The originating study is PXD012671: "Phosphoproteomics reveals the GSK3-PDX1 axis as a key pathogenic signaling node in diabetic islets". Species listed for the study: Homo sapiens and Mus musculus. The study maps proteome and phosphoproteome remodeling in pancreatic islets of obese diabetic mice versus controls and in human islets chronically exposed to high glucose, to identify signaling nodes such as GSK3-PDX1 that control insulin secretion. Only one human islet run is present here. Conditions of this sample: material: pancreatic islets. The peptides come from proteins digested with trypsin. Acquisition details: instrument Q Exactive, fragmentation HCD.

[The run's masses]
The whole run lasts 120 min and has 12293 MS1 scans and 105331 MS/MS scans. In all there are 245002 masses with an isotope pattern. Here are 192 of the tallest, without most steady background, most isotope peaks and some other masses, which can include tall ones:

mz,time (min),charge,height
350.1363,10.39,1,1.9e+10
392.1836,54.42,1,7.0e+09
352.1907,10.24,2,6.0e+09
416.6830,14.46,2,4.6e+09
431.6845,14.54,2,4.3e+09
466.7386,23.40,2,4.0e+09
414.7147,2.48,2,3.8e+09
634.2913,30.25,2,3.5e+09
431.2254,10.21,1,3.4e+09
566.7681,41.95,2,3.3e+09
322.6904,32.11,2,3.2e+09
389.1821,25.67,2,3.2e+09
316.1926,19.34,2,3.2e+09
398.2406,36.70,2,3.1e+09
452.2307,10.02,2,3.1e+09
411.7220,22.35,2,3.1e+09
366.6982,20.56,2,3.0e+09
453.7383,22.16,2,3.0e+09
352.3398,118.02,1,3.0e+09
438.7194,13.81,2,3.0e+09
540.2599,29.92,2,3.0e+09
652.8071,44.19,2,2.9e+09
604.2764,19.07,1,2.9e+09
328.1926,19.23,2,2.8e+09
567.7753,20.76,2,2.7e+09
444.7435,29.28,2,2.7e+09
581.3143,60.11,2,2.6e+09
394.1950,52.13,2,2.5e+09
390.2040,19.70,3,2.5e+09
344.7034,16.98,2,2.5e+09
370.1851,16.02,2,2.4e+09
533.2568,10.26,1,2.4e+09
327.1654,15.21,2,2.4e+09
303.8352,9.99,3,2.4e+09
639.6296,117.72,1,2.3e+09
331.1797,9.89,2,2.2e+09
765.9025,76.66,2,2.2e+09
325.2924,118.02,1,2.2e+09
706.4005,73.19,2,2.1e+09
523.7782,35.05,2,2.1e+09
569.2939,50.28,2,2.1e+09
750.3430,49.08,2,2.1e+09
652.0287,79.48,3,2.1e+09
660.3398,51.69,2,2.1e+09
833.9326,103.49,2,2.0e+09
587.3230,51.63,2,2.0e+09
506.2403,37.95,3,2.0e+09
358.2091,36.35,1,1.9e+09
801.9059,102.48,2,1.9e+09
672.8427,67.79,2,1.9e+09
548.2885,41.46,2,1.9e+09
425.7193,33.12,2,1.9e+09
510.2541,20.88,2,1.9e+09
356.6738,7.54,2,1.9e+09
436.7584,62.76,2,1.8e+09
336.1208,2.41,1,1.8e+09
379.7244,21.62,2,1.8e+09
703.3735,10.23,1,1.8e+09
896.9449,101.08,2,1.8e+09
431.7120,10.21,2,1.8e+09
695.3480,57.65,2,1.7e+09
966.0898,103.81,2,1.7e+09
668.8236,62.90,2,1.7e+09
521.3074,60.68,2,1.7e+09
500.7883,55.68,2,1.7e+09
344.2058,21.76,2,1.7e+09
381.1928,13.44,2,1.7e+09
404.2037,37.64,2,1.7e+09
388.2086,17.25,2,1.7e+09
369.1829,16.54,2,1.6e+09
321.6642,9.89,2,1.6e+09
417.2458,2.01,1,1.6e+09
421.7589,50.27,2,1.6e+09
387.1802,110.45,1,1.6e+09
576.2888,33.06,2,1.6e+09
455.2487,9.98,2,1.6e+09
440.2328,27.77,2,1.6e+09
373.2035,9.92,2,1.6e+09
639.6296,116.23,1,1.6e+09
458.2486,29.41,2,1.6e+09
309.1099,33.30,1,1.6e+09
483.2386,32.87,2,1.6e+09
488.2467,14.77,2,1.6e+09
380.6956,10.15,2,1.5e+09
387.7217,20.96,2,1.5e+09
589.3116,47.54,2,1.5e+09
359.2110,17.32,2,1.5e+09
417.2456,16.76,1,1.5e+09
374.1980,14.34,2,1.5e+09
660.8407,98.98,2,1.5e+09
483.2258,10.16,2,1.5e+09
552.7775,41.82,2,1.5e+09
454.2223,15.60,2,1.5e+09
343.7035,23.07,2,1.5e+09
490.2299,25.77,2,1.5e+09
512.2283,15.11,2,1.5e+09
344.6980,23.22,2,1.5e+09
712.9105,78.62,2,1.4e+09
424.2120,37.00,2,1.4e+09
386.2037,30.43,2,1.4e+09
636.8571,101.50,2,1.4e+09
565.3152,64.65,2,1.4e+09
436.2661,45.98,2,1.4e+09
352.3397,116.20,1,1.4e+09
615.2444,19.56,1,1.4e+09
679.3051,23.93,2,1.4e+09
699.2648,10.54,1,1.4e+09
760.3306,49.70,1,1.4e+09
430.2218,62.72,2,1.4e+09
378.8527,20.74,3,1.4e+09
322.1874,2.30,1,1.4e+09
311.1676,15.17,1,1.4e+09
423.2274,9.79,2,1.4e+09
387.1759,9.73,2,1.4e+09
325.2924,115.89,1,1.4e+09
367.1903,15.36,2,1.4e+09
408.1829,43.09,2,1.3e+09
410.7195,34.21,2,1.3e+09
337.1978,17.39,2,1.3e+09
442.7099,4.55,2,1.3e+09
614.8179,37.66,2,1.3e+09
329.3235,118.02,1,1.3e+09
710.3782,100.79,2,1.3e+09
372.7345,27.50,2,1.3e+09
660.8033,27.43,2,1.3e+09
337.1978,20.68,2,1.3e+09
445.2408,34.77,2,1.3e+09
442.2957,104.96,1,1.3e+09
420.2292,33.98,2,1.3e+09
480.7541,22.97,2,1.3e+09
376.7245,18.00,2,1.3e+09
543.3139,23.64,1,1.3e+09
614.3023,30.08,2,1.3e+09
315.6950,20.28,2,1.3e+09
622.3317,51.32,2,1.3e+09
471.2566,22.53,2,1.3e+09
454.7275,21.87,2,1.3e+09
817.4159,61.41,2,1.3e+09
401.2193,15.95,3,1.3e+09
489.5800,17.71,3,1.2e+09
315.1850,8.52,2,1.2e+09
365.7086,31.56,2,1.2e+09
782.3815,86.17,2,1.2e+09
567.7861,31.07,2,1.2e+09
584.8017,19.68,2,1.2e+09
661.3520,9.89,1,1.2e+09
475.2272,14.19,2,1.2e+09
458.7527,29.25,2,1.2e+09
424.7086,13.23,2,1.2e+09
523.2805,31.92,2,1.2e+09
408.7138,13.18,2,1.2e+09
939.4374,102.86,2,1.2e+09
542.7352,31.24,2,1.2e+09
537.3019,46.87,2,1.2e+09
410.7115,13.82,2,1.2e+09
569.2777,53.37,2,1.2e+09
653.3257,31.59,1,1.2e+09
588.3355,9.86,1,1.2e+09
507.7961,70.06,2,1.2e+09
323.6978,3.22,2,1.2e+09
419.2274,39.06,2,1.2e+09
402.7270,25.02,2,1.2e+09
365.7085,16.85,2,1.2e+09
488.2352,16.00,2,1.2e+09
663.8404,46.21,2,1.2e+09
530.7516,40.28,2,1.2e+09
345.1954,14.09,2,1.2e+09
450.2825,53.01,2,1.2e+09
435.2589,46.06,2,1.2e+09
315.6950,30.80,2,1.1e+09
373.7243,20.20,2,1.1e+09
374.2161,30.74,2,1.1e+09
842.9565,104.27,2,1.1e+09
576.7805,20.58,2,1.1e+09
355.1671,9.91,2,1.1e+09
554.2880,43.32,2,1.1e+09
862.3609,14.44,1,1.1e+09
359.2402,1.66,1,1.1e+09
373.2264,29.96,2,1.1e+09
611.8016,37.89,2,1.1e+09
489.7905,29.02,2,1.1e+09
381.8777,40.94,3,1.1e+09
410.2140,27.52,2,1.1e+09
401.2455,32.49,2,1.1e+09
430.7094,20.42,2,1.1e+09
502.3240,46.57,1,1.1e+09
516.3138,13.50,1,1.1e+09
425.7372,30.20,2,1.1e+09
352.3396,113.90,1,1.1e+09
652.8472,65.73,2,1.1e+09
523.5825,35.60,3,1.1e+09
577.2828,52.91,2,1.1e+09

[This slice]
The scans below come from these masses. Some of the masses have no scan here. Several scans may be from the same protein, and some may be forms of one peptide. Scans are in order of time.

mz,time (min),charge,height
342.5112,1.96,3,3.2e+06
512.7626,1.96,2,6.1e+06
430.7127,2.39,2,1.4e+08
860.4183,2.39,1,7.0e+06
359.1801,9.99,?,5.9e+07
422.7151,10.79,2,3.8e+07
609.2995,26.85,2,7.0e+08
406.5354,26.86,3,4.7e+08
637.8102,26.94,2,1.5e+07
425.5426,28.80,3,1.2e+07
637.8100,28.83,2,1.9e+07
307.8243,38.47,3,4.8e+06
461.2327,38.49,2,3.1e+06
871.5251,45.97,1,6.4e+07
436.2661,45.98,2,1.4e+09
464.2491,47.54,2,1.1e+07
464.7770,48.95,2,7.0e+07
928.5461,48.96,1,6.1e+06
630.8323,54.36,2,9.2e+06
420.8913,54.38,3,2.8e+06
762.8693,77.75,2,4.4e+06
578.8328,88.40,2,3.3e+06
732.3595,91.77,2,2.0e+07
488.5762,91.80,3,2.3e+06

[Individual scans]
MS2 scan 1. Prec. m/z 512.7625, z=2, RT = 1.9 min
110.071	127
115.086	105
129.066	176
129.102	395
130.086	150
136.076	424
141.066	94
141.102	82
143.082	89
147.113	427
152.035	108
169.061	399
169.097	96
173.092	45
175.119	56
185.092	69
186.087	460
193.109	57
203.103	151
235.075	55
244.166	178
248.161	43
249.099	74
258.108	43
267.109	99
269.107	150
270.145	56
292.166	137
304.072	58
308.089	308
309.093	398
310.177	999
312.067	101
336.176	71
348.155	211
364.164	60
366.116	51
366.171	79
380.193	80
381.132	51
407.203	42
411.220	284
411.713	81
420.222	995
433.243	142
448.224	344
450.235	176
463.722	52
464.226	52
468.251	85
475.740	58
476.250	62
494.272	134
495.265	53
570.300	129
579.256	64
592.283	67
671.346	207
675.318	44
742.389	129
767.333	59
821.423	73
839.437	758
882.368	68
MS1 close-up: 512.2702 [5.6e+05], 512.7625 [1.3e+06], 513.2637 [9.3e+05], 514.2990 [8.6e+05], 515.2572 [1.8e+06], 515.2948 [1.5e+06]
Top hit: GQPATHGQTK
Conf.: 0.99
Protein: Large ribosomal subunit protein uL3m (MRPL3, P09001)
Peak identities: 110.071 [imm(H)]; 129.102 [y(1)-H2O+]; 130.086 [y(1)-NH3+]; 141.102 [internal PA-CO]; 147.113 [y(1)+]; 169.061 [b(2)-NH3+]; 169.097 [internal PA]; 173.092 [internal AT]; 186.087 [b(2)+]; 248.161 [y(2)+]; 270.145 [internal PAT]; 336.176 [y(6)++]; 407.203 [internal PATH]; 411.220 [y(8)-H2O++]; 411.713 [y(8)-NH3++]; 420.222 [y(8)++]; 433.243 [y(4)+]; 464.226 [internal PATHG]; 475.740 [y(9)-NH3++]; 570.300 [y(5)+]; 592.283 [b(6)+]; 671.346 [y(6)+]; 742.389 [y(7)+]; 821.423 [y(8)-H2O+]; 839.437 [y(8)+]

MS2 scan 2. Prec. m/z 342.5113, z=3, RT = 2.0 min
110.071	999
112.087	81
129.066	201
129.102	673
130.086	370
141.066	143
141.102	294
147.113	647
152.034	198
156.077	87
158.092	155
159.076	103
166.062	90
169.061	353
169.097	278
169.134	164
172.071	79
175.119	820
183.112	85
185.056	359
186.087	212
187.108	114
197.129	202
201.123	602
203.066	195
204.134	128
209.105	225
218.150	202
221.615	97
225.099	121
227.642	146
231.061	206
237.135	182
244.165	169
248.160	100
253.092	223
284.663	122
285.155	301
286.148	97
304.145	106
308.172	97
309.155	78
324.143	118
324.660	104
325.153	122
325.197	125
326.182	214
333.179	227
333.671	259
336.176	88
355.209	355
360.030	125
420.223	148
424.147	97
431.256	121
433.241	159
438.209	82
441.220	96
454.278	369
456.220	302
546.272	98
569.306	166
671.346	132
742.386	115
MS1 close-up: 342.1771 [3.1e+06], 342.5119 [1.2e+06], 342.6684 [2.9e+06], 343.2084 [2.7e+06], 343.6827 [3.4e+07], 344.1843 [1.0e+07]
Top hit: GQPATHGQTK at M+1
Conf.: 0.99
Protein: Large ribosomal subunit protein uL3m (MRPL3, P09001)
Peak identities: 110.071 [imm(H)]; 129.102 [y(1)-H2O+]; 130.086 [y(1)-NH3+]; 147.113 [y(1)+]; 158.092 [a(2)+]; 169.061 [b(2)-NH3+]; 186.087 [b(2)+]; 248.160 [y(2)+]; 325.153 [b(7)++]; 336.176 [y(6)++]; 420.223 [y(8)++]; 433.241 [y(4)+]; 671.346 [y(6)+]; 742.386 [y(7)+]

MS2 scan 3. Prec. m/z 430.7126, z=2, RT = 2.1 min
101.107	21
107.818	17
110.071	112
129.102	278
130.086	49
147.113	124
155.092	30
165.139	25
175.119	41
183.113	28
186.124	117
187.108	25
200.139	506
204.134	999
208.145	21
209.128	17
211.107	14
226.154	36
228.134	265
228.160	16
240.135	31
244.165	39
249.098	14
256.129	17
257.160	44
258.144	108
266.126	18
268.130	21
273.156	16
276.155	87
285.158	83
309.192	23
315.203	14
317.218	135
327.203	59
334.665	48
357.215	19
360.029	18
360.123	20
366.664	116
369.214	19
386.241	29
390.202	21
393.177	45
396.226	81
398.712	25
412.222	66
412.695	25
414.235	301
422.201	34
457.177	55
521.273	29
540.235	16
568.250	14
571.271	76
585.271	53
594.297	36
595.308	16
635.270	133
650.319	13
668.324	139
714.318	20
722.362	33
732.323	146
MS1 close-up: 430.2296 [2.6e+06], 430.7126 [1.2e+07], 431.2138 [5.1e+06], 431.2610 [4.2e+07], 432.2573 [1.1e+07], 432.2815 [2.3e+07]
Top hit: KPPM[Oxidation]DEK
Conf.: 0.99
Protein: Glutathione S-transferase A1 (GSTA1, P08263) (or a close relative)
Peak identities: 101.107 [a(1)+]; 129.102 [y(1)-H2O+]; 130.086 [y(1)-NH3+]; 147.113 [y(1)+]; 208.145 [b(2)-H2O+]; 209.128 [b(2)-NH3+]; 226.154 [b(2)+]; 258.144 [y(2)-H2O+]; 276.155 [y(2)+]; 334.665 [y(6)-CH4SO++]; 366.664 [y(6)++]; 398.712 [prec-CH4SO++]; 422.201 [prec-NH3++]; 521.273 [b(5)-CH4SO+]; 568.250 [b(5)-NH3+]; 571.271 [y(5)-CH4SO+]; 585.271 [b(5)+]; 635.270 [y(5)+]; 650.319 [b(6)-CH4SO+]; 668.324 [y(6)-CH4SO+]; 714.318 [b(6)+]; 732.323 [y(6)+]

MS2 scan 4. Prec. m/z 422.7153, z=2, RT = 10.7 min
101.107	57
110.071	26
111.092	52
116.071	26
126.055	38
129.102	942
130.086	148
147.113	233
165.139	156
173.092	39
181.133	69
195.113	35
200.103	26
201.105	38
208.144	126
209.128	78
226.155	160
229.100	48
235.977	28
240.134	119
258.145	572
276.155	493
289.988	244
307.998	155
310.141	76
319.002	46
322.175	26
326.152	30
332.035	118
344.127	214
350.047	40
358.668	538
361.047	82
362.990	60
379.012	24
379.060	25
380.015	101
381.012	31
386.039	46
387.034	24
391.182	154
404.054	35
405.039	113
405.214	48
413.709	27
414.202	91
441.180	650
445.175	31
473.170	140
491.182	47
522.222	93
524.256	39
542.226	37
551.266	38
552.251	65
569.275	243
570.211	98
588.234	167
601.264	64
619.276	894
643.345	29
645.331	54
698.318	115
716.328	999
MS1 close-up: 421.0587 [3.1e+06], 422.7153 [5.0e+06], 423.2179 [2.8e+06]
Compared with scan 3, the neutral mass is about 15.99 Da lighter. Recurring here: scan 3's b(2)+, y(1)+ and y(2)+. Shifted by that mass, divided by the ion's charge: scan 3's b(5)+ to 569.275, b(6)+ to 698.318, y(5)+ to 619.276, y(6)+ to 716.328, y(6)++ to 358.668.
Top hit: KPPMDEK
Conf.: 0.99
Protein: Glutathione S-transferase A1 (GSTA1, P08263) (or a close relative)
Peak identities: 101.107 [a(1)+]; 129.102 [y(1)-H2O+]; 130.086 [y(1)-NH3+]; 147.113 [y(1)+]; 195.113 [internal PP]; 201.105 [internal PM-CO]; 208.144 [b(2)-H2O+]; 209.128 [b(2)-NH3+]; 226.155 [b(2)+]; 229.100 [internal PM]; 258.145 [y(2)-H2O+]; 276.155 [y(2)+]; 310.141 [y(5)++]; 326.152 [internal PPM]; 344.127 [internal PMD]; 358.668 [y(6)++]; 391.182 [y(3)+]; 413.709 [prec-H2O++]; 414.202 [prec-NH3++]; 441.180 [internal PPMD]; 473.170 [internal PMDE]; 522.222 [y(4)+]; 551.266 [b(5)-H2O+]; 552.251 [b(5)-NH3+]; 569.275 [b(5)+]; 601.264 [y(5)-H2O+]; 619.276 [y(5)+]; 698.318 [b(6)+]; 716.328 [y(6)+]

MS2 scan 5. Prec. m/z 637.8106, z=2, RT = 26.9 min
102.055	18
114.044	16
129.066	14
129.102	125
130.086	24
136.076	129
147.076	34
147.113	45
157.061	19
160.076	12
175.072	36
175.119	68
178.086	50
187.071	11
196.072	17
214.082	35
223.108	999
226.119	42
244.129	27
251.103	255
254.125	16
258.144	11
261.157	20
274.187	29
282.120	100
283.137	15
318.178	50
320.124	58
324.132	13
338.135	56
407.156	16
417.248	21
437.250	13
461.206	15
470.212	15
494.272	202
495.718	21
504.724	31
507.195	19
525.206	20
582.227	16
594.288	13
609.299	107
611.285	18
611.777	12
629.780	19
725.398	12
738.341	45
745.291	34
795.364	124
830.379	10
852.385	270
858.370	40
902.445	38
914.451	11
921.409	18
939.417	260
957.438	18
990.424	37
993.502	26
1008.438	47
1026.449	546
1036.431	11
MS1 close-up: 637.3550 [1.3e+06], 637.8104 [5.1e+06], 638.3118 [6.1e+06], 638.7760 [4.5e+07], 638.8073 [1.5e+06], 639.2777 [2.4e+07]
Top hit: [Carbamidomethyl]-SHGQDYLVGNK
Conf.: 0.45
Alternative assignments: SH[Carbamidomethyl]GQDYLVGNK (confidence 0.20)
Protein: Glutathione S-transferase A1 (GSTA1, P08263) (or a close relative), if the peptide is right
Peak identities (top candidate): 129.102 [y(1)-H2O+]; 130.086 [y(1)-NH3+]; 136.076 [imm(Y)]; 147.113 [y(1)+]; 244.129 [y(2)-NH3+]; 254.125 [a(2)+]; 261.157 [y(2)+]; 282.120 [b(2)+]; 318.178 [y(3)+]; 417.248 [y(4)+]; 582.227 [b(5)+]; 745.291 [b(6)+]; 830.379 [a(7)+]; 858.370 [b(7)+]; 957.438 [b(8)+]; 993.502 [y(9)+]

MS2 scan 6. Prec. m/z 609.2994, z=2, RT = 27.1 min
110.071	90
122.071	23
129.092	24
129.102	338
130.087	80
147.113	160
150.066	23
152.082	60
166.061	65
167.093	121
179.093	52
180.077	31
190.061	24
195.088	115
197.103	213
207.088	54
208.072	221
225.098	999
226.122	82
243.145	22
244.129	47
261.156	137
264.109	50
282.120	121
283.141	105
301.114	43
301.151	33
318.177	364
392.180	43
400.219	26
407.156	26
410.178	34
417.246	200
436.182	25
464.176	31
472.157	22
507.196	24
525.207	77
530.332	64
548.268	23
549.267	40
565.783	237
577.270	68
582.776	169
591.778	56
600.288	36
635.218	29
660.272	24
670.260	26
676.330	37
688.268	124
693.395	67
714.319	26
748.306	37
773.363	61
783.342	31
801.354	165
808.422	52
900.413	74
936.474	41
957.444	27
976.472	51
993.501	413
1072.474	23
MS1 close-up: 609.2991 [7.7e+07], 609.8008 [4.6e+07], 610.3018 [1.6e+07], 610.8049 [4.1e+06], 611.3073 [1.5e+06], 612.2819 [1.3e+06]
Top hit: SHGQDYLVGNK
Conf.: 0.99
Protein: Glutathione S-transferase A1 (GSTA1, P08263) (or a close relative)
Peak identities: 110.071 [imm(H)]; 129.102 [y(1)-H2O+]; 130.087 [y(1)-NH3+]; 147.113 [y(1)+]; 167.093 [internal HG-CO]; 195.088 [internal HG]; 197.103 [a(2)+]; 207.088 [b(2)-H2O+]; 225.098 [b(2)+]; 243.145 [y(2)-H2O+]; 244.129 [y(2)-NH3+]; 261.156 [y(2)+]; 264.109 [b(3)-H2O+]; 282.120 [b(3)+]; 301.114 [internal GQD]; 301.151 [y(3)-NH3+]; 318.177 [y(3)+]; 392.180 [internal DYL]; 400.219 [y(4)-NH3+]; 407.156 [internal QDY]; 410.178 [b(4)+]; 417.246 [y(4)+]; 464.176 [internal GQDY]; 507.196 [b(5)-H2O+]; 525.207 [b(5)+]; 530.332 [y(5)+]; 565.783 [y(10)++]; 600.288 [prec-H2O++]; 660.272 [a(6)+]; 670.260 [b(6)-H2O+]; 688.268 [b(6)+]; 693.395 [y(6)+]; 773.363 [a(7)+]; 783.342 [b(7)-H2O+]; 801.354 [b(7)+]; 808.422 [y(7)+]; 936.474 [y(8)+]; 957.444 [b(9)+]; 976.472 [y(9)-NH3+]; 993.501 [y(9)+]

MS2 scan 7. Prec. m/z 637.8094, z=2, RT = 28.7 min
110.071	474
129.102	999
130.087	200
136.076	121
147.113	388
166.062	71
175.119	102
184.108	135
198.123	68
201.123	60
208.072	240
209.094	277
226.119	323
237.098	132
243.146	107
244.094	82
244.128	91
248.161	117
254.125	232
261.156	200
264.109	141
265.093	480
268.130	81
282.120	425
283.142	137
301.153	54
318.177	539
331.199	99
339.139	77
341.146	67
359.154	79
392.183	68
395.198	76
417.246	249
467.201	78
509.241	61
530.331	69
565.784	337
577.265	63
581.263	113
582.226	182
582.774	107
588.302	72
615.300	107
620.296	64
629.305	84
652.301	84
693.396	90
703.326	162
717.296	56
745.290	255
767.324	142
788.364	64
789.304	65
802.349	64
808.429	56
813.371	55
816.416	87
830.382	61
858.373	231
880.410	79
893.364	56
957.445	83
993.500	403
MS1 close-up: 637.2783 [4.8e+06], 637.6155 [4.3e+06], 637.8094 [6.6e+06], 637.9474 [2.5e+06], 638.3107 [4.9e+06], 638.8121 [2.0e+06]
Against scan 6, this peptide measures about 57.02 Da heavier. Recurring here: scan 6's y(2)+, y(3)+, y(4)+, y(5)+, y(6)+, y(7)+, y(9)+ and y(10)++. Moved by the same mass: scan 6's b(2)+ to 282.120, b(3)+ to 339.139, b(4)+ to 467.201, b(5)+ to 582.226, b(6)+ to 745.290.
Top hit: [Carbamidomethyl]-SHGQDYLVGNK
Conf.: 0.85
Protein: Glutathione S-transferase A1 (GSTA1, P08263) (or a close relative)
Peak identities: 110.071 [imm(H)]; 129.102 [y(1)-H2O+]; 130.087 [y(1)-NH3+]; 136.076 [imm(Y)]; 147.113 [y(1)+]; 243.146 [y(2)-H2O+]; 244.094 [internal QD]; 244.128 [y(2)-NH3+]; 254.125 [a(2)+]; 261.156 [y(2)+]; 264.109 [b(2)-H2O+]; 282.120 [b(2)+]; 301.153 [y(3)-NH3+]; 318.177 [y(3)+]; 339.139 [b(3)+]; 392.183 [internal DYL]; 417.246 [y(4)+]; 467.201 [b(4)+]; 530.331 [y(5)+]; 565.784 [y(10)++]; 582.226 [b(5)+]; 693.396 [y(6)+]; 717.296 [a(6)+]; 745.290 [b(6)+]; 808.429 [y(7)+]; 830.382 [a(7)+]; 858.373 [b(7)+]; 957.445 [b(8)+]; 993.500 [y(9)+]

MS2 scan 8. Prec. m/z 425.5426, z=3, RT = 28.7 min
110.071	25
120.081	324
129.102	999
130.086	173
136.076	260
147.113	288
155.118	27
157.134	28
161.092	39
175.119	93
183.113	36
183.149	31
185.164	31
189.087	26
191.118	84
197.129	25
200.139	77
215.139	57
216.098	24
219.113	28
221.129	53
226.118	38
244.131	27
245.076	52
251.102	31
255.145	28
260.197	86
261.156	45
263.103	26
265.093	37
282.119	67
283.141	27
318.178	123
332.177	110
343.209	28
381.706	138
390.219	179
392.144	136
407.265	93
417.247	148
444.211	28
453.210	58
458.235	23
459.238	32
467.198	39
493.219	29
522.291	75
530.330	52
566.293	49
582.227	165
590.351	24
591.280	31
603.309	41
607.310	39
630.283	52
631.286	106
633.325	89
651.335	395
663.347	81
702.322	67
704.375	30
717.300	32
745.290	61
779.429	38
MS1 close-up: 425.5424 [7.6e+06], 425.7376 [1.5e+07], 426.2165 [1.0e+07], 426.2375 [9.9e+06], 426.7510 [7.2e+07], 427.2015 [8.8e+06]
Same neutral mass as scan 7, in a different charge state and at about the same time. Shared peaks include that scan's b(4)+, b(5)+, b(6)+, y(1)+, y(2)+, y(3)+, y(4)+ and y(5)+.
Top hit: [Carbamidomethyl]-SHGQDYLVGNK
Conf.: 0.60
Alternative assignments: SH[Carbamidomethyl]GQDYLVGNK (confidence 0.10)
Protein: Glutathione S-transferase A1 (GSTA1, P08263) (or a close relative), if the peptide is right
Peak identities (top candidate): 110.071 [imm(H)]; 129.102 [y(1)-H2O+]; 130.086 [y(1)-NH3+]; 136.076 [imm(Y)]; 147.113 [y(1)+]; 244.131 [y(2)-NH3+]; 261.156 [y(2)+]; 282.119 [b(2)+]; 318.178 [y(3)+]; 417.247 [y(4)+]; 467.198 [b(4)+]; 530.330 [y(5)+]; 582.227 [b(5)+]; 717.300 [a(6)+]; 745.290 [b(6)+]

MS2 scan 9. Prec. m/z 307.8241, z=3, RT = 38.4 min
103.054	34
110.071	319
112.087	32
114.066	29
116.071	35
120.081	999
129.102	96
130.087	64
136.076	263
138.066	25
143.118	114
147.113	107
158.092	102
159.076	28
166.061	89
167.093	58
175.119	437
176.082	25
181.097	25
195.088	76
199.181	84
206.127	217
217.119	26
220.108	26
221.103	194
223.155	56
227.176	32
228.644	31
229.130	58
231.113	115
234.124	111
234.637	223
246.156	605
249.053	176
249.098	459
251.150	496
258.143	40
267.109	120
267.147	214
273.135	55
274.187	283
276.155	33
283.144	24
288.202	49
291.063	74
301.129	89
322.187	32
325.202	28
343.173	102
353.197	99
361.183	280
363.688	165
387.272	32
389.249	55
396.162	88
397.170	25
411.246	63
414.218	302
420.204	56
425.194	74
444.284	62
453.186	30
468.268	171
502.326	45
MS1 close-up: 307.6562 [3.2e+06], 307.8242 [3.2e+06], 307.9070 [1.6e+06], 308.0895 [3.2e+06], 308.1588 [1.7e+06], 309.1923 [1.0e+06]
Top hit: LHYFN[Deamidated]AR
Conf.: 0.95
Protein: Glutathione S-transferase A1 (GSTA1, P08263) (or a close relative)
Peak identities: 110.071 [imm(H)]; 112.087 [imm(R-NH3)]; 120.081 [imm(F)]; 136.076 [imm(Y)]; 158.092 [y(1)-NH3+]; 175.119 [y(1)+]; 181.097 [y(3)++]; 223.155 [a(2)+]; 229.130 [y(2)-NH3+]; 246.156 [y(2)+]; 251.150 [b(2)+]; 273.135 [internal HY-CO]; 301.129 [internal HY]; 343.173 [y(3)-H2O+]; 361.183 [y(3)+]; 414.218 [b(3)+]

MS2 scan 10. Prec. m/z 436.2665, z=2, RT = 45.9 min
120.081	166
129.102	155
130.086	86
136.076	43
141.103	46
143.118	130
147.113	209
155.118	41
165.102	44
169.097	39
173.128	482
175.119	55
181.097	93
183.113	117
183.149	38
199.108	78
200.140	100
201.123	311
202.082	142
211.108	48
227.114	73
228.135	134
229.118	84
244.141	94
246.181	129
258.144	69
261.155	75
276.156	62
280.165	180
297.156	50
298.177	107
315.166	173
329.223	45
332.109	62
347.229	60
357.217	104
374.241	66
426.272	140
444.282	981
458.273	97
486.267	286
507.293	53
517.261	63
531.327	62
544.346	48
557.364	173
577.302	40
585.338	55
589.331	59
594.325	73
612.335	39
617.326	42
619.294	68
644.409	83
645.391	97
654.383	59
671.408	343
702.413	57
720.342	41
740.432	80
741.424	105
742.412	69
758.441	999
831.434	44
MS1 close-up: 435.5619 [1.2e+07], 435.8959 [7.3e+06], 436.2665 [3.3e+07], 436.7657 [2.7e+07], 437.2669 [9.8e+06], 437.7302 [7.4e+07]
Top hit: ISNLPTVK
Conf.: 0.99
Protein: Glutathione S-transferase A1 (GSTA1, P08263) (or a close relative)
Peak identities: 129.102 [y(1)-H2O+]; 130.086 [y(1)-NH3+]; 147.113 [y(1)+]; 173.128 [a(2)+]; 181.097 [internal PT-H2O]; 183.113 [b(2)-H2O+]; 199.108 [internal PT]; 200.140 [internal NL-CO]; 201.123 [b(2)+]; 202.082 [internal SN]; 228.135 [internal NL]; 246.181 [y(2)+]; 280.165 [internal PTV-H2O]; 297.156 [b(3)-H2O+]; 298.177 [internal PTV]; 315.166 [b(3)+]; 347.229 [y(3)+]; 426.272 [y(4)-H2O+]; 444.282 [y(4)+]; 507.293 [b(5)-H2O+]; 557.364 [y(5)+]; 654.383 [y(6)-NH3+]; 671.408 [y(6)+]; 740.432 [y(7)-H2O+]; 758.441 [y(7)+]

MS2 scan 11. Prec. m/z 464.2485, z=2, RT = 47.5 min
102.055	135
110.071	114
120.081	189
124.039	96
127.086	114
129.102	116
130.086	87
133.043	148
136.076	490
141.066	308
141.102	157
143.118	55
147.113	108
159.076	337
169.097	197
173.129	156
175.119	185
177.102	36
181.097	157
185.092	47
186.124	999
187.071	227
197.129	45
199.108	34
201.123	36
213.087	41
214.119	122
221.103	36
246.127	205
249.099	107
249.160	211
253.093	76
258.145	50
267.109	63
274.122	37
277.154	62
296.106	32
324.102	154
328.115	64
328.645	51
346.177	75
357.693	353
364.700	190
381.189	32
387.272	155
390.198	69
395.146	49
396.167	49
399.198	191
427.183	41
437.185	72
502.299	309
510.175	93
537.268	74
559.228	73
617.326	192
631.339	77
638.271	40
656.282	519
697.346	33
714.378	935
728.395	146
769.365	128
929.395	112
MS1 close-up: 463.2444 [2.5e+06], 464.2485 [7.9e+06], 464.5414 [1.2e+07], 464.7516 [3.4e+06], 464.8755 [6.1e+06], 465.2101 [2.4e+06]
Top hit: NVPDDVLR
Conf.: 0.99
Protein: Dipeptidase 1 (DPEP1, P16444)
Peak identities: 175.119 [y(1)+]; 186.124 [a(2)+]; 214.119 [b(2)+]; 328.115 [internal PDD]; 357.693 [y(6)++]; 387.272 [y(3)+]; 427.183 [internal VPDD]; 502.299 [y(4)+]; 617.326 [y(5)+]; 697.346 [y(6)-NH3+]; 714.378 [y(6)+]
Apparently also in the isolation window: GELYC[Carbamidomethyl]LPC[Carbamidomethyl]HDK/3 at m/z 464.54, with 147.113 [y(1)+]; 187.071 [b(2)+]; 399.198 [y(3)+]; 559.228 [y(4)+]; 656.282 [y(5)+]; 769.365 [y(6)+]; 929.395 [y(7)+]

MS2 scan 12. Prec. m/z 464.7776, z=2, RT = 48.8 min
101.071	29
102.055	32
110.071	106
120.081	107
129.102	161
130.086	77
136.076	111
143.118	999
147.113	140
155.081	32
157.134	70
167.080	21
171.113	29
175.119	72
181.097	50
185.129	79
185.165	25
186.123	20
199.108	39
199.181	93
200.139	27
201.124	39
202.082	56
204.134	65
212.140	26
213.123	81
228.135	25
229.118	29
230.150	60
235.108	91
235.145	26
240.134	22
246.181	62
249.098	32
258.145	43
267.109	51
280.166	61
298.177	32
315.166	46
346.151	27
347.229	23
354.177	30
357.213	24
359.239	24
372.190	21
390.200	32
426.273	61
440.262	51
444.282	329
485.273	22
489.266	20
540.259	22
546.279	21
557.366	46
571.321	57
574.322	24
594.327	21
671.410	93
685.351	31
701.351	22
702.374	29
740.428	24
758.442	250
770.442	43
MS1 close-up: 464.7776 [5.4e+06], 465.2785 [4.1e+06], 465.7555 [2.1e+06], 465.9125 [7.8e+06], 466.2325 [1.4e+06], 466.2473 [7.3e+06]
Compared with scan 10, the neutral mass is about 57.02 Da heavier. Recurring here: scan 10's y(1)+, y(2)+, y(3)+, y(4)+, y(5)+, y(6)+ and y(7)+. Shifted by that mass: scan 10's b(2)+ to 258.145, b(3)+ to 372.190.
Top hit: [Carbamidomethyl]-ISNLPTVK
Conf.: 0.85
Protein: Glutathione S-transferase A1 (GSTA1, P08263) (or a close relative)
Peak identities: 129.102 [y(1)-H2O+]; 130.086 [y(1)-NH3+]; 143.118 [a(1)+]; 147.113 [y(1)+]; 171.113 [b(1)+]; 181.097 [internal PT-H2O]; 199.108 [internal PT]; 200.139 [internal NL-CO]; 201.124 [internal TV]; 202.082 [internal SN]; 228.135 [internal NL]; 230.150 [a(2)+]; 240.134 [b(2)-H2O+]; 246.181 [y(2)+]; 258.145 [b(2)+]; 280.166 [internal PTV-H2O]; 298.177 [internal PTV]; 315.166 [internal SNL]; 347.229 [y(3)+]; 354.177 [b(3)-H2O+]; 372.190 [b(3)+]; 426.273 [y(4)-H2O+]; 444.282 [y(4)+]; 485.273 [b(4)+]; 557.366 [y(5)+]; 671.410 [y(6)+]; 740.428 [y(7)-H2O+]; 758.442 [y(7)+]

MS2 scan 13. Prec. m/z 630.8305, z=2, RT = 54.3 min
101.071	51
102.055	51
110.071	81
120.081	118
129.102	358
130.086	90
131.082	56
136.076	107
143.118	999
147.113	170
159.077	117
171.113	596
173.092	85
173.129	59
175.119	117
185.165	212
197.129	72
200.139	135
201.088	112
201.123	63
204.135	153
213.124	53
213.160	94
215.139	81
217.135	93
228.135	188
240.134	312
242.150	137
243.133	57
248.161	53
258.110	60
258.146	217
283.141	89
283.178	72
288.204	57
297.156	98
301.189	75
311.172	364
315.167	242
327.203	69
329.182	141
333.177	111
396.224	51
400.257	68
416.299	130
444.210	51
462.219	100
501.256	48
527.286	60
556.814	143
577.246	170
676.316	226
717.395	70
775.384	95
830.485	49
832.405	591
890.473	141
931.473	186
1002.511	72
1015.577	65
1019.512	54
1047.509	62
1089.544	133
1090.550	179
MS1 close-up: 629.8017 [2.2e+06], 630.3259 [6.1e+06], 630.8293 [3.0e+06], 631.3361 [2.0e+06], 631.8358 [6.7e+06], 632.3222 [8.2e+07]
Top hit: GIAEGTFSHLTK
Conf.: 0.90
Protein: Leucine-rich repeat transmembrane protein FLRT2 (FLRT2, O43155)
Peak identities: 102.055 [imm(E)]; 110.071 [imm(H)]; 120.081 [imm(F)]; 129.102 [y(1)-H2O+]; 130.086 [y(1)-NH3+]; 143.118 [a(2)+]; 147.113 [y(1)+]; 171.113 [b(2)+]; 242.150 [b(3)+]; 248.161 [y(2)+]; 258.110 [internal AEG]; 501.256 [y(9)-H2O++]; 890.473 [y(8)+]; 1019.512 [y(9)+]; 1090.550 [y(10)+]

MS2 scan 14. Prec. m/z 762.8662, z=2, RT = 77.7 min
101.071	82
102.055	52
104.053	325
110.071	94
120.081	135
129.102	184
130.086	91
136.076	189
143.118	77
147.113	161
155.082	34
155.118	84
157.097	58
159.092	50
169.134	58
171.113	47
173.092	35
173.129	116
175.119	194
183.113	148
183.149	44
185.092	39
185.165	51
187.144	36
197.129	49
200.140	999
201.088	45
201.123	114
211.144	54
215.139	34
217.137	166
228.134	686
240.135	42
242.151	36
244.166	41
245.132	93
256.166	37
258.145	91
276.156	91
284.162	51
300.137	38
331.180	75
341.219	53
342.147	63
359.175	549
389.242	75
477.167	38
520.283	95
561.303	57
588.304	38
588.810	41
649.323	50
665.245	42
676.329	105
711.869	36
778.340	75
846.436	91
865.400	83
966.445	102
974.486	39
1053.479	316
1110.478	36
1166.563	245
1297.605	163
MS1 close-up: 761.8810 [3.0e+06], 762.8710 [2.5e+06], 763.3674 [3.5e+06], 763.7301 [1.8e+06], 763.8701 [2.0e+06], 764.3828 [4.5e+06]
Top hit: NLMLSTSEEMIEK
Conf.: 0.99
Protein: APOBEC1 complementation factor (A1CF, Q9NQ94)
Peak identities: 102.055 [imm(E)]; 104.053 [imm(M)]; 129.102 [y(1)-H2O+]; 130.086 [y(1)-NH3+]; 147.113 [y(1)+]; 173.129 [internal LS-CO]; 183.113 [internal LS-H2O]; 200.140 [a(2)+]; 201.123 [internal LS]; 217.137 [internal LM-CO]; 228.134 [b(2)+]; 245.132 [internal LM]; 258.145 [y(2)-H2O+]; 276.156 [y(2)+]; 331.180 [a(3)+]; 342.147 [b(3)-NH3+]; 359.175 [b(3)+]; 389.242 [y(3)+]; 477.167 [internal SEEM]; 520.283 [y(4)+]; 649.323 [y(5)+]; 865.400 [y(7)+]; 966.445 [y(8)+]; 1053.479 [y(9)+]; 1166.563 [y(10)+]; 1297.605 [y(11)+]

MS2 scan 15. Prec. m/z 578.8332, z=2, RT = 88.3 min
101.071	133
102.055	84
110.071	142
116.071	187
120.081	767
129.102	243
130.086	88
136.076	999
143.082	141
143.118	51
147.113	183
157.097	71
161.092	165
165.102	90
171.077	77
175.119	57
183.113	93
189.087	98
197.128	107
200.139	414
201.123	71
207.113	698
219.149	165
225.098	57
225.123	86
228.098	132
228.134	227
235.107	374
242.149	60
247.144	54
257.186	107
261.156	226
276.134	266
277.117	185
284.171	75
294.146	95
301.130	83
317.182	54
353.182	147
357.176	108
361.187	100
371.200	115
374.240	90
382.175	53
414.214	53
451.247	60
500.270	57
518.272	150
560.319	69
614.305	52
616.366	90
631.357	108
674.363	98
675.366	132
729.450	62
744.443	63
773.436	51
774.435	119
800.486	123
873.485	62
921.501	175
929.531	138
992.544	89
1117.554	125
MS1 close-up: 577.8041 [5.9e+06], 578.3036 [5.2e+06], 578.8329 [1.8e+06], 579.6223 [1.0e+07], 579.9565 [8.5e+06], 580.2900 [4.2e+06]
Top hit: NLEAIVQEIK
Conf.: 0.99
Protein: NADP-dependent malic enzyme (ME1, P48163)
Peak identities: 101.071 [imm(Q)]; 102.055 [imm(E)]; 129.102 [y(1)-H2O+]; 130.086 [y(1)-NH3+]; 147.113 [y(1)+]; 200.139 [a(2)+]; 228.134 [b(2)+]; 357.176 [b(3)+]; 500.270 [y(4)-NH3+]; 616.366 [y(5)+]; 729.450 [y(6)+]; 800.486 [y(7)+]; 929.531 [y(8)+]; 992.544 [b(9)-H2O+]

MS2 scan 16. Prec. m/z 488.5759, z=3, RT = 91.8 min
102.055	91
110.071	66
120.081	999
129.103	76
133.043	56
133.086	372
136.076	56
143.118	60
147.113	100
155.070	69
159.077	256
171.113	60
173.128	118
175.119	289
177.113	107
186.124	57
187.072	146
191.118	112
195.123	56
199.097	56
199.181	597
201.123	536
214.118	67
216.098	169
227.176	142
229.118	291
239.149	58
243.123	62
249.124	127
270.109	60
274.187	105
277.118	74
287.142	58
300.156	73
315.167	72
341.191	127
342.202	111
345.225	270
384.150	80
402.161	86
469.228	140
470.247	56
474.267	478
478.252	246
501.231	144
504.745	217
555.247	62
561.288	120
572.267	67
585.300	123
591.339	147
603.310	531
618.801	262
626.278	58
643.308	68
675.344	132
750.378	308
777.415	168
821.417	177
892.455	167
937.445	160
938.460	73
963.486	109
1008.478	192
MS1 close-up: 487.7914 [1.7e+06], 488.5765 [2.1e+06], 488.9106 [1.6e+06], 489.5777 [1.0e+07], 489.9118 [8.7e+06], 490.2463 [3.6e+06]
Top hit: DATNVAAAFEEAVR
Conf.: 0.99
Protein: Ras-related protein Rab-9A (RAB9A, P51151)
Peak identities: 102.055 [imm(E)]; 120.081 [imm(F)]; 143.118 [internal VA-CO]; 159.077 [a(2)+]; 171.113 [internal VA]; 175.119 [y(1)+]; 186.124 [internal NV-CO]; 187.072 [b(2)+]; 214.118 [internal NV]; 216.098 [internal TN]; 249.124 [internal FE-CO]; 270.109 [b(3)-H2O+]; 274.187 [y(2)+]; 277.118 [internal FE]; 300.156 [internal EAV]; 315.167 [internal TNV]; 345.225 [y(3)+]; 384.150 [b(4)-H2O+]; 402.161 [b(4)+]; 474.267 [y(4)+]; 501.231 [b(5)+]; 555.247 [b(6)-NH3+]; 572.267 [b(6)+]; 585.300 [y(5)-H2O+]; 603.310 [y(5)+]; 626.278 [b(7)-NH3+]; 643.308 [b(7)+]; 750.378 [y(6)+]; 821.417 [y(7)+]; 892.455 [y(8)+]; 963.486 [y(9)+]

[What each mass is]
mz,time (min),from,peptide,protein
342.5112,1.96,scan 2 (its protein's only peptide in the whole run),GQPATHGQTK at M+1,MRPL3 (rests on one peptide)
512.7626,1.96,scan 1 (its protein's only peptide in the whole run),GQPATHGQTK,MRPL3 (rests on one peptide)
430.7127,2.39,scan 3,KPPM[Oxidation]DEK,GSTA1 (or a close relative)
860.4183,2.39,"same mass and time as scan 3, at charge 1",KPPM[Oxidation]DEK,GSTA1 (or a close relative)
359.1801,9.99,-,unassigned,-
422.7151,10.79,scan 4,KPPMDEK,GSTA1 (or a close relative)
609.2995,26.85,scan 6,SHGQDYLVGNK,GSTA1 (or a close relative)
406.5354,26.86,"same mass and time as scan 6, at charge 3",SHGQDYLVGNK,GSTA1 (or a close relative)
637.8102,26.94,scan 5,[Carbamidomethyl]-SHGQDYLVGNK (only a guess),"GSTA1 (or a close relative), if the peptide is right"
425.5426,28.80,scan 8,[Carbamidomethyl]-SHGQDYLVGNK (uncertain),"GSTA1 (or a close relative), if the peptide is right"
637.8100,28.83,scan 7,[Carbamidomethyl]-SHGQDYLVGNK,GSTA1 (or a close relative)
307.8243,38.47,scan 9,LHYFN[Deamidated]AR,GSTA1 (or a close relative)
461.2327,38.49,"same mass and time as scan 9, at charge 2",LHYFN[Deamidated]AR,GSTA1 (or a close relative)
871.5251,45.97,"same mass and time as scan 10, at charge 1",ISNLPTVK,GSTA1 (or a close relative)
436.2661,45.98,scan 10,ISNLPTVK,GSTA1 (or a close relative)
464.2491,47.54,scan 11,NVPDDVLR,DPEP1
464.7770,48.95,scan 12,[Carbamidomethyl]-ISNLPTVK,GSTA1 (or a close relative)
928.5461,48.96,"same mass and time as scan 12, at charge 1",[Carbamidomethyl]-ISNLPTVK,GSTA1 (or a close relative)
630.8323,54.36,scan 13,GIAEGTFSHLTK,FLRT2
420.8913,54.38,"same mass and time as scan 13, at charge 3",GIAEGTFSHLTK,FLRT2
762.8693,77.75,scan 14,NLMLSTSEEMIEK,A1CF
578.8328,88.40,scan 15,NLEAIVQEIK,ME1
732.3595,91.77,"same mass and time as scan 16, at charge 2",DATNVAAAFEEAVR,RAB9A
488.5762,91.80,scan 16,DATNVAAAFEEAVR,RAB9A

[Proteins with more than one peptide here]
- Scans 3, 4, 6, 7, 9, 10 and 12: 4 peptides of Glutathione S-transferase A1 (GSTA1, P08263). These scans cover residues 7-13, 142-152, 188-195 and 205-211 of its 222 residues. Each could also come from a close relative. Scans 5 and 8 may belong here too.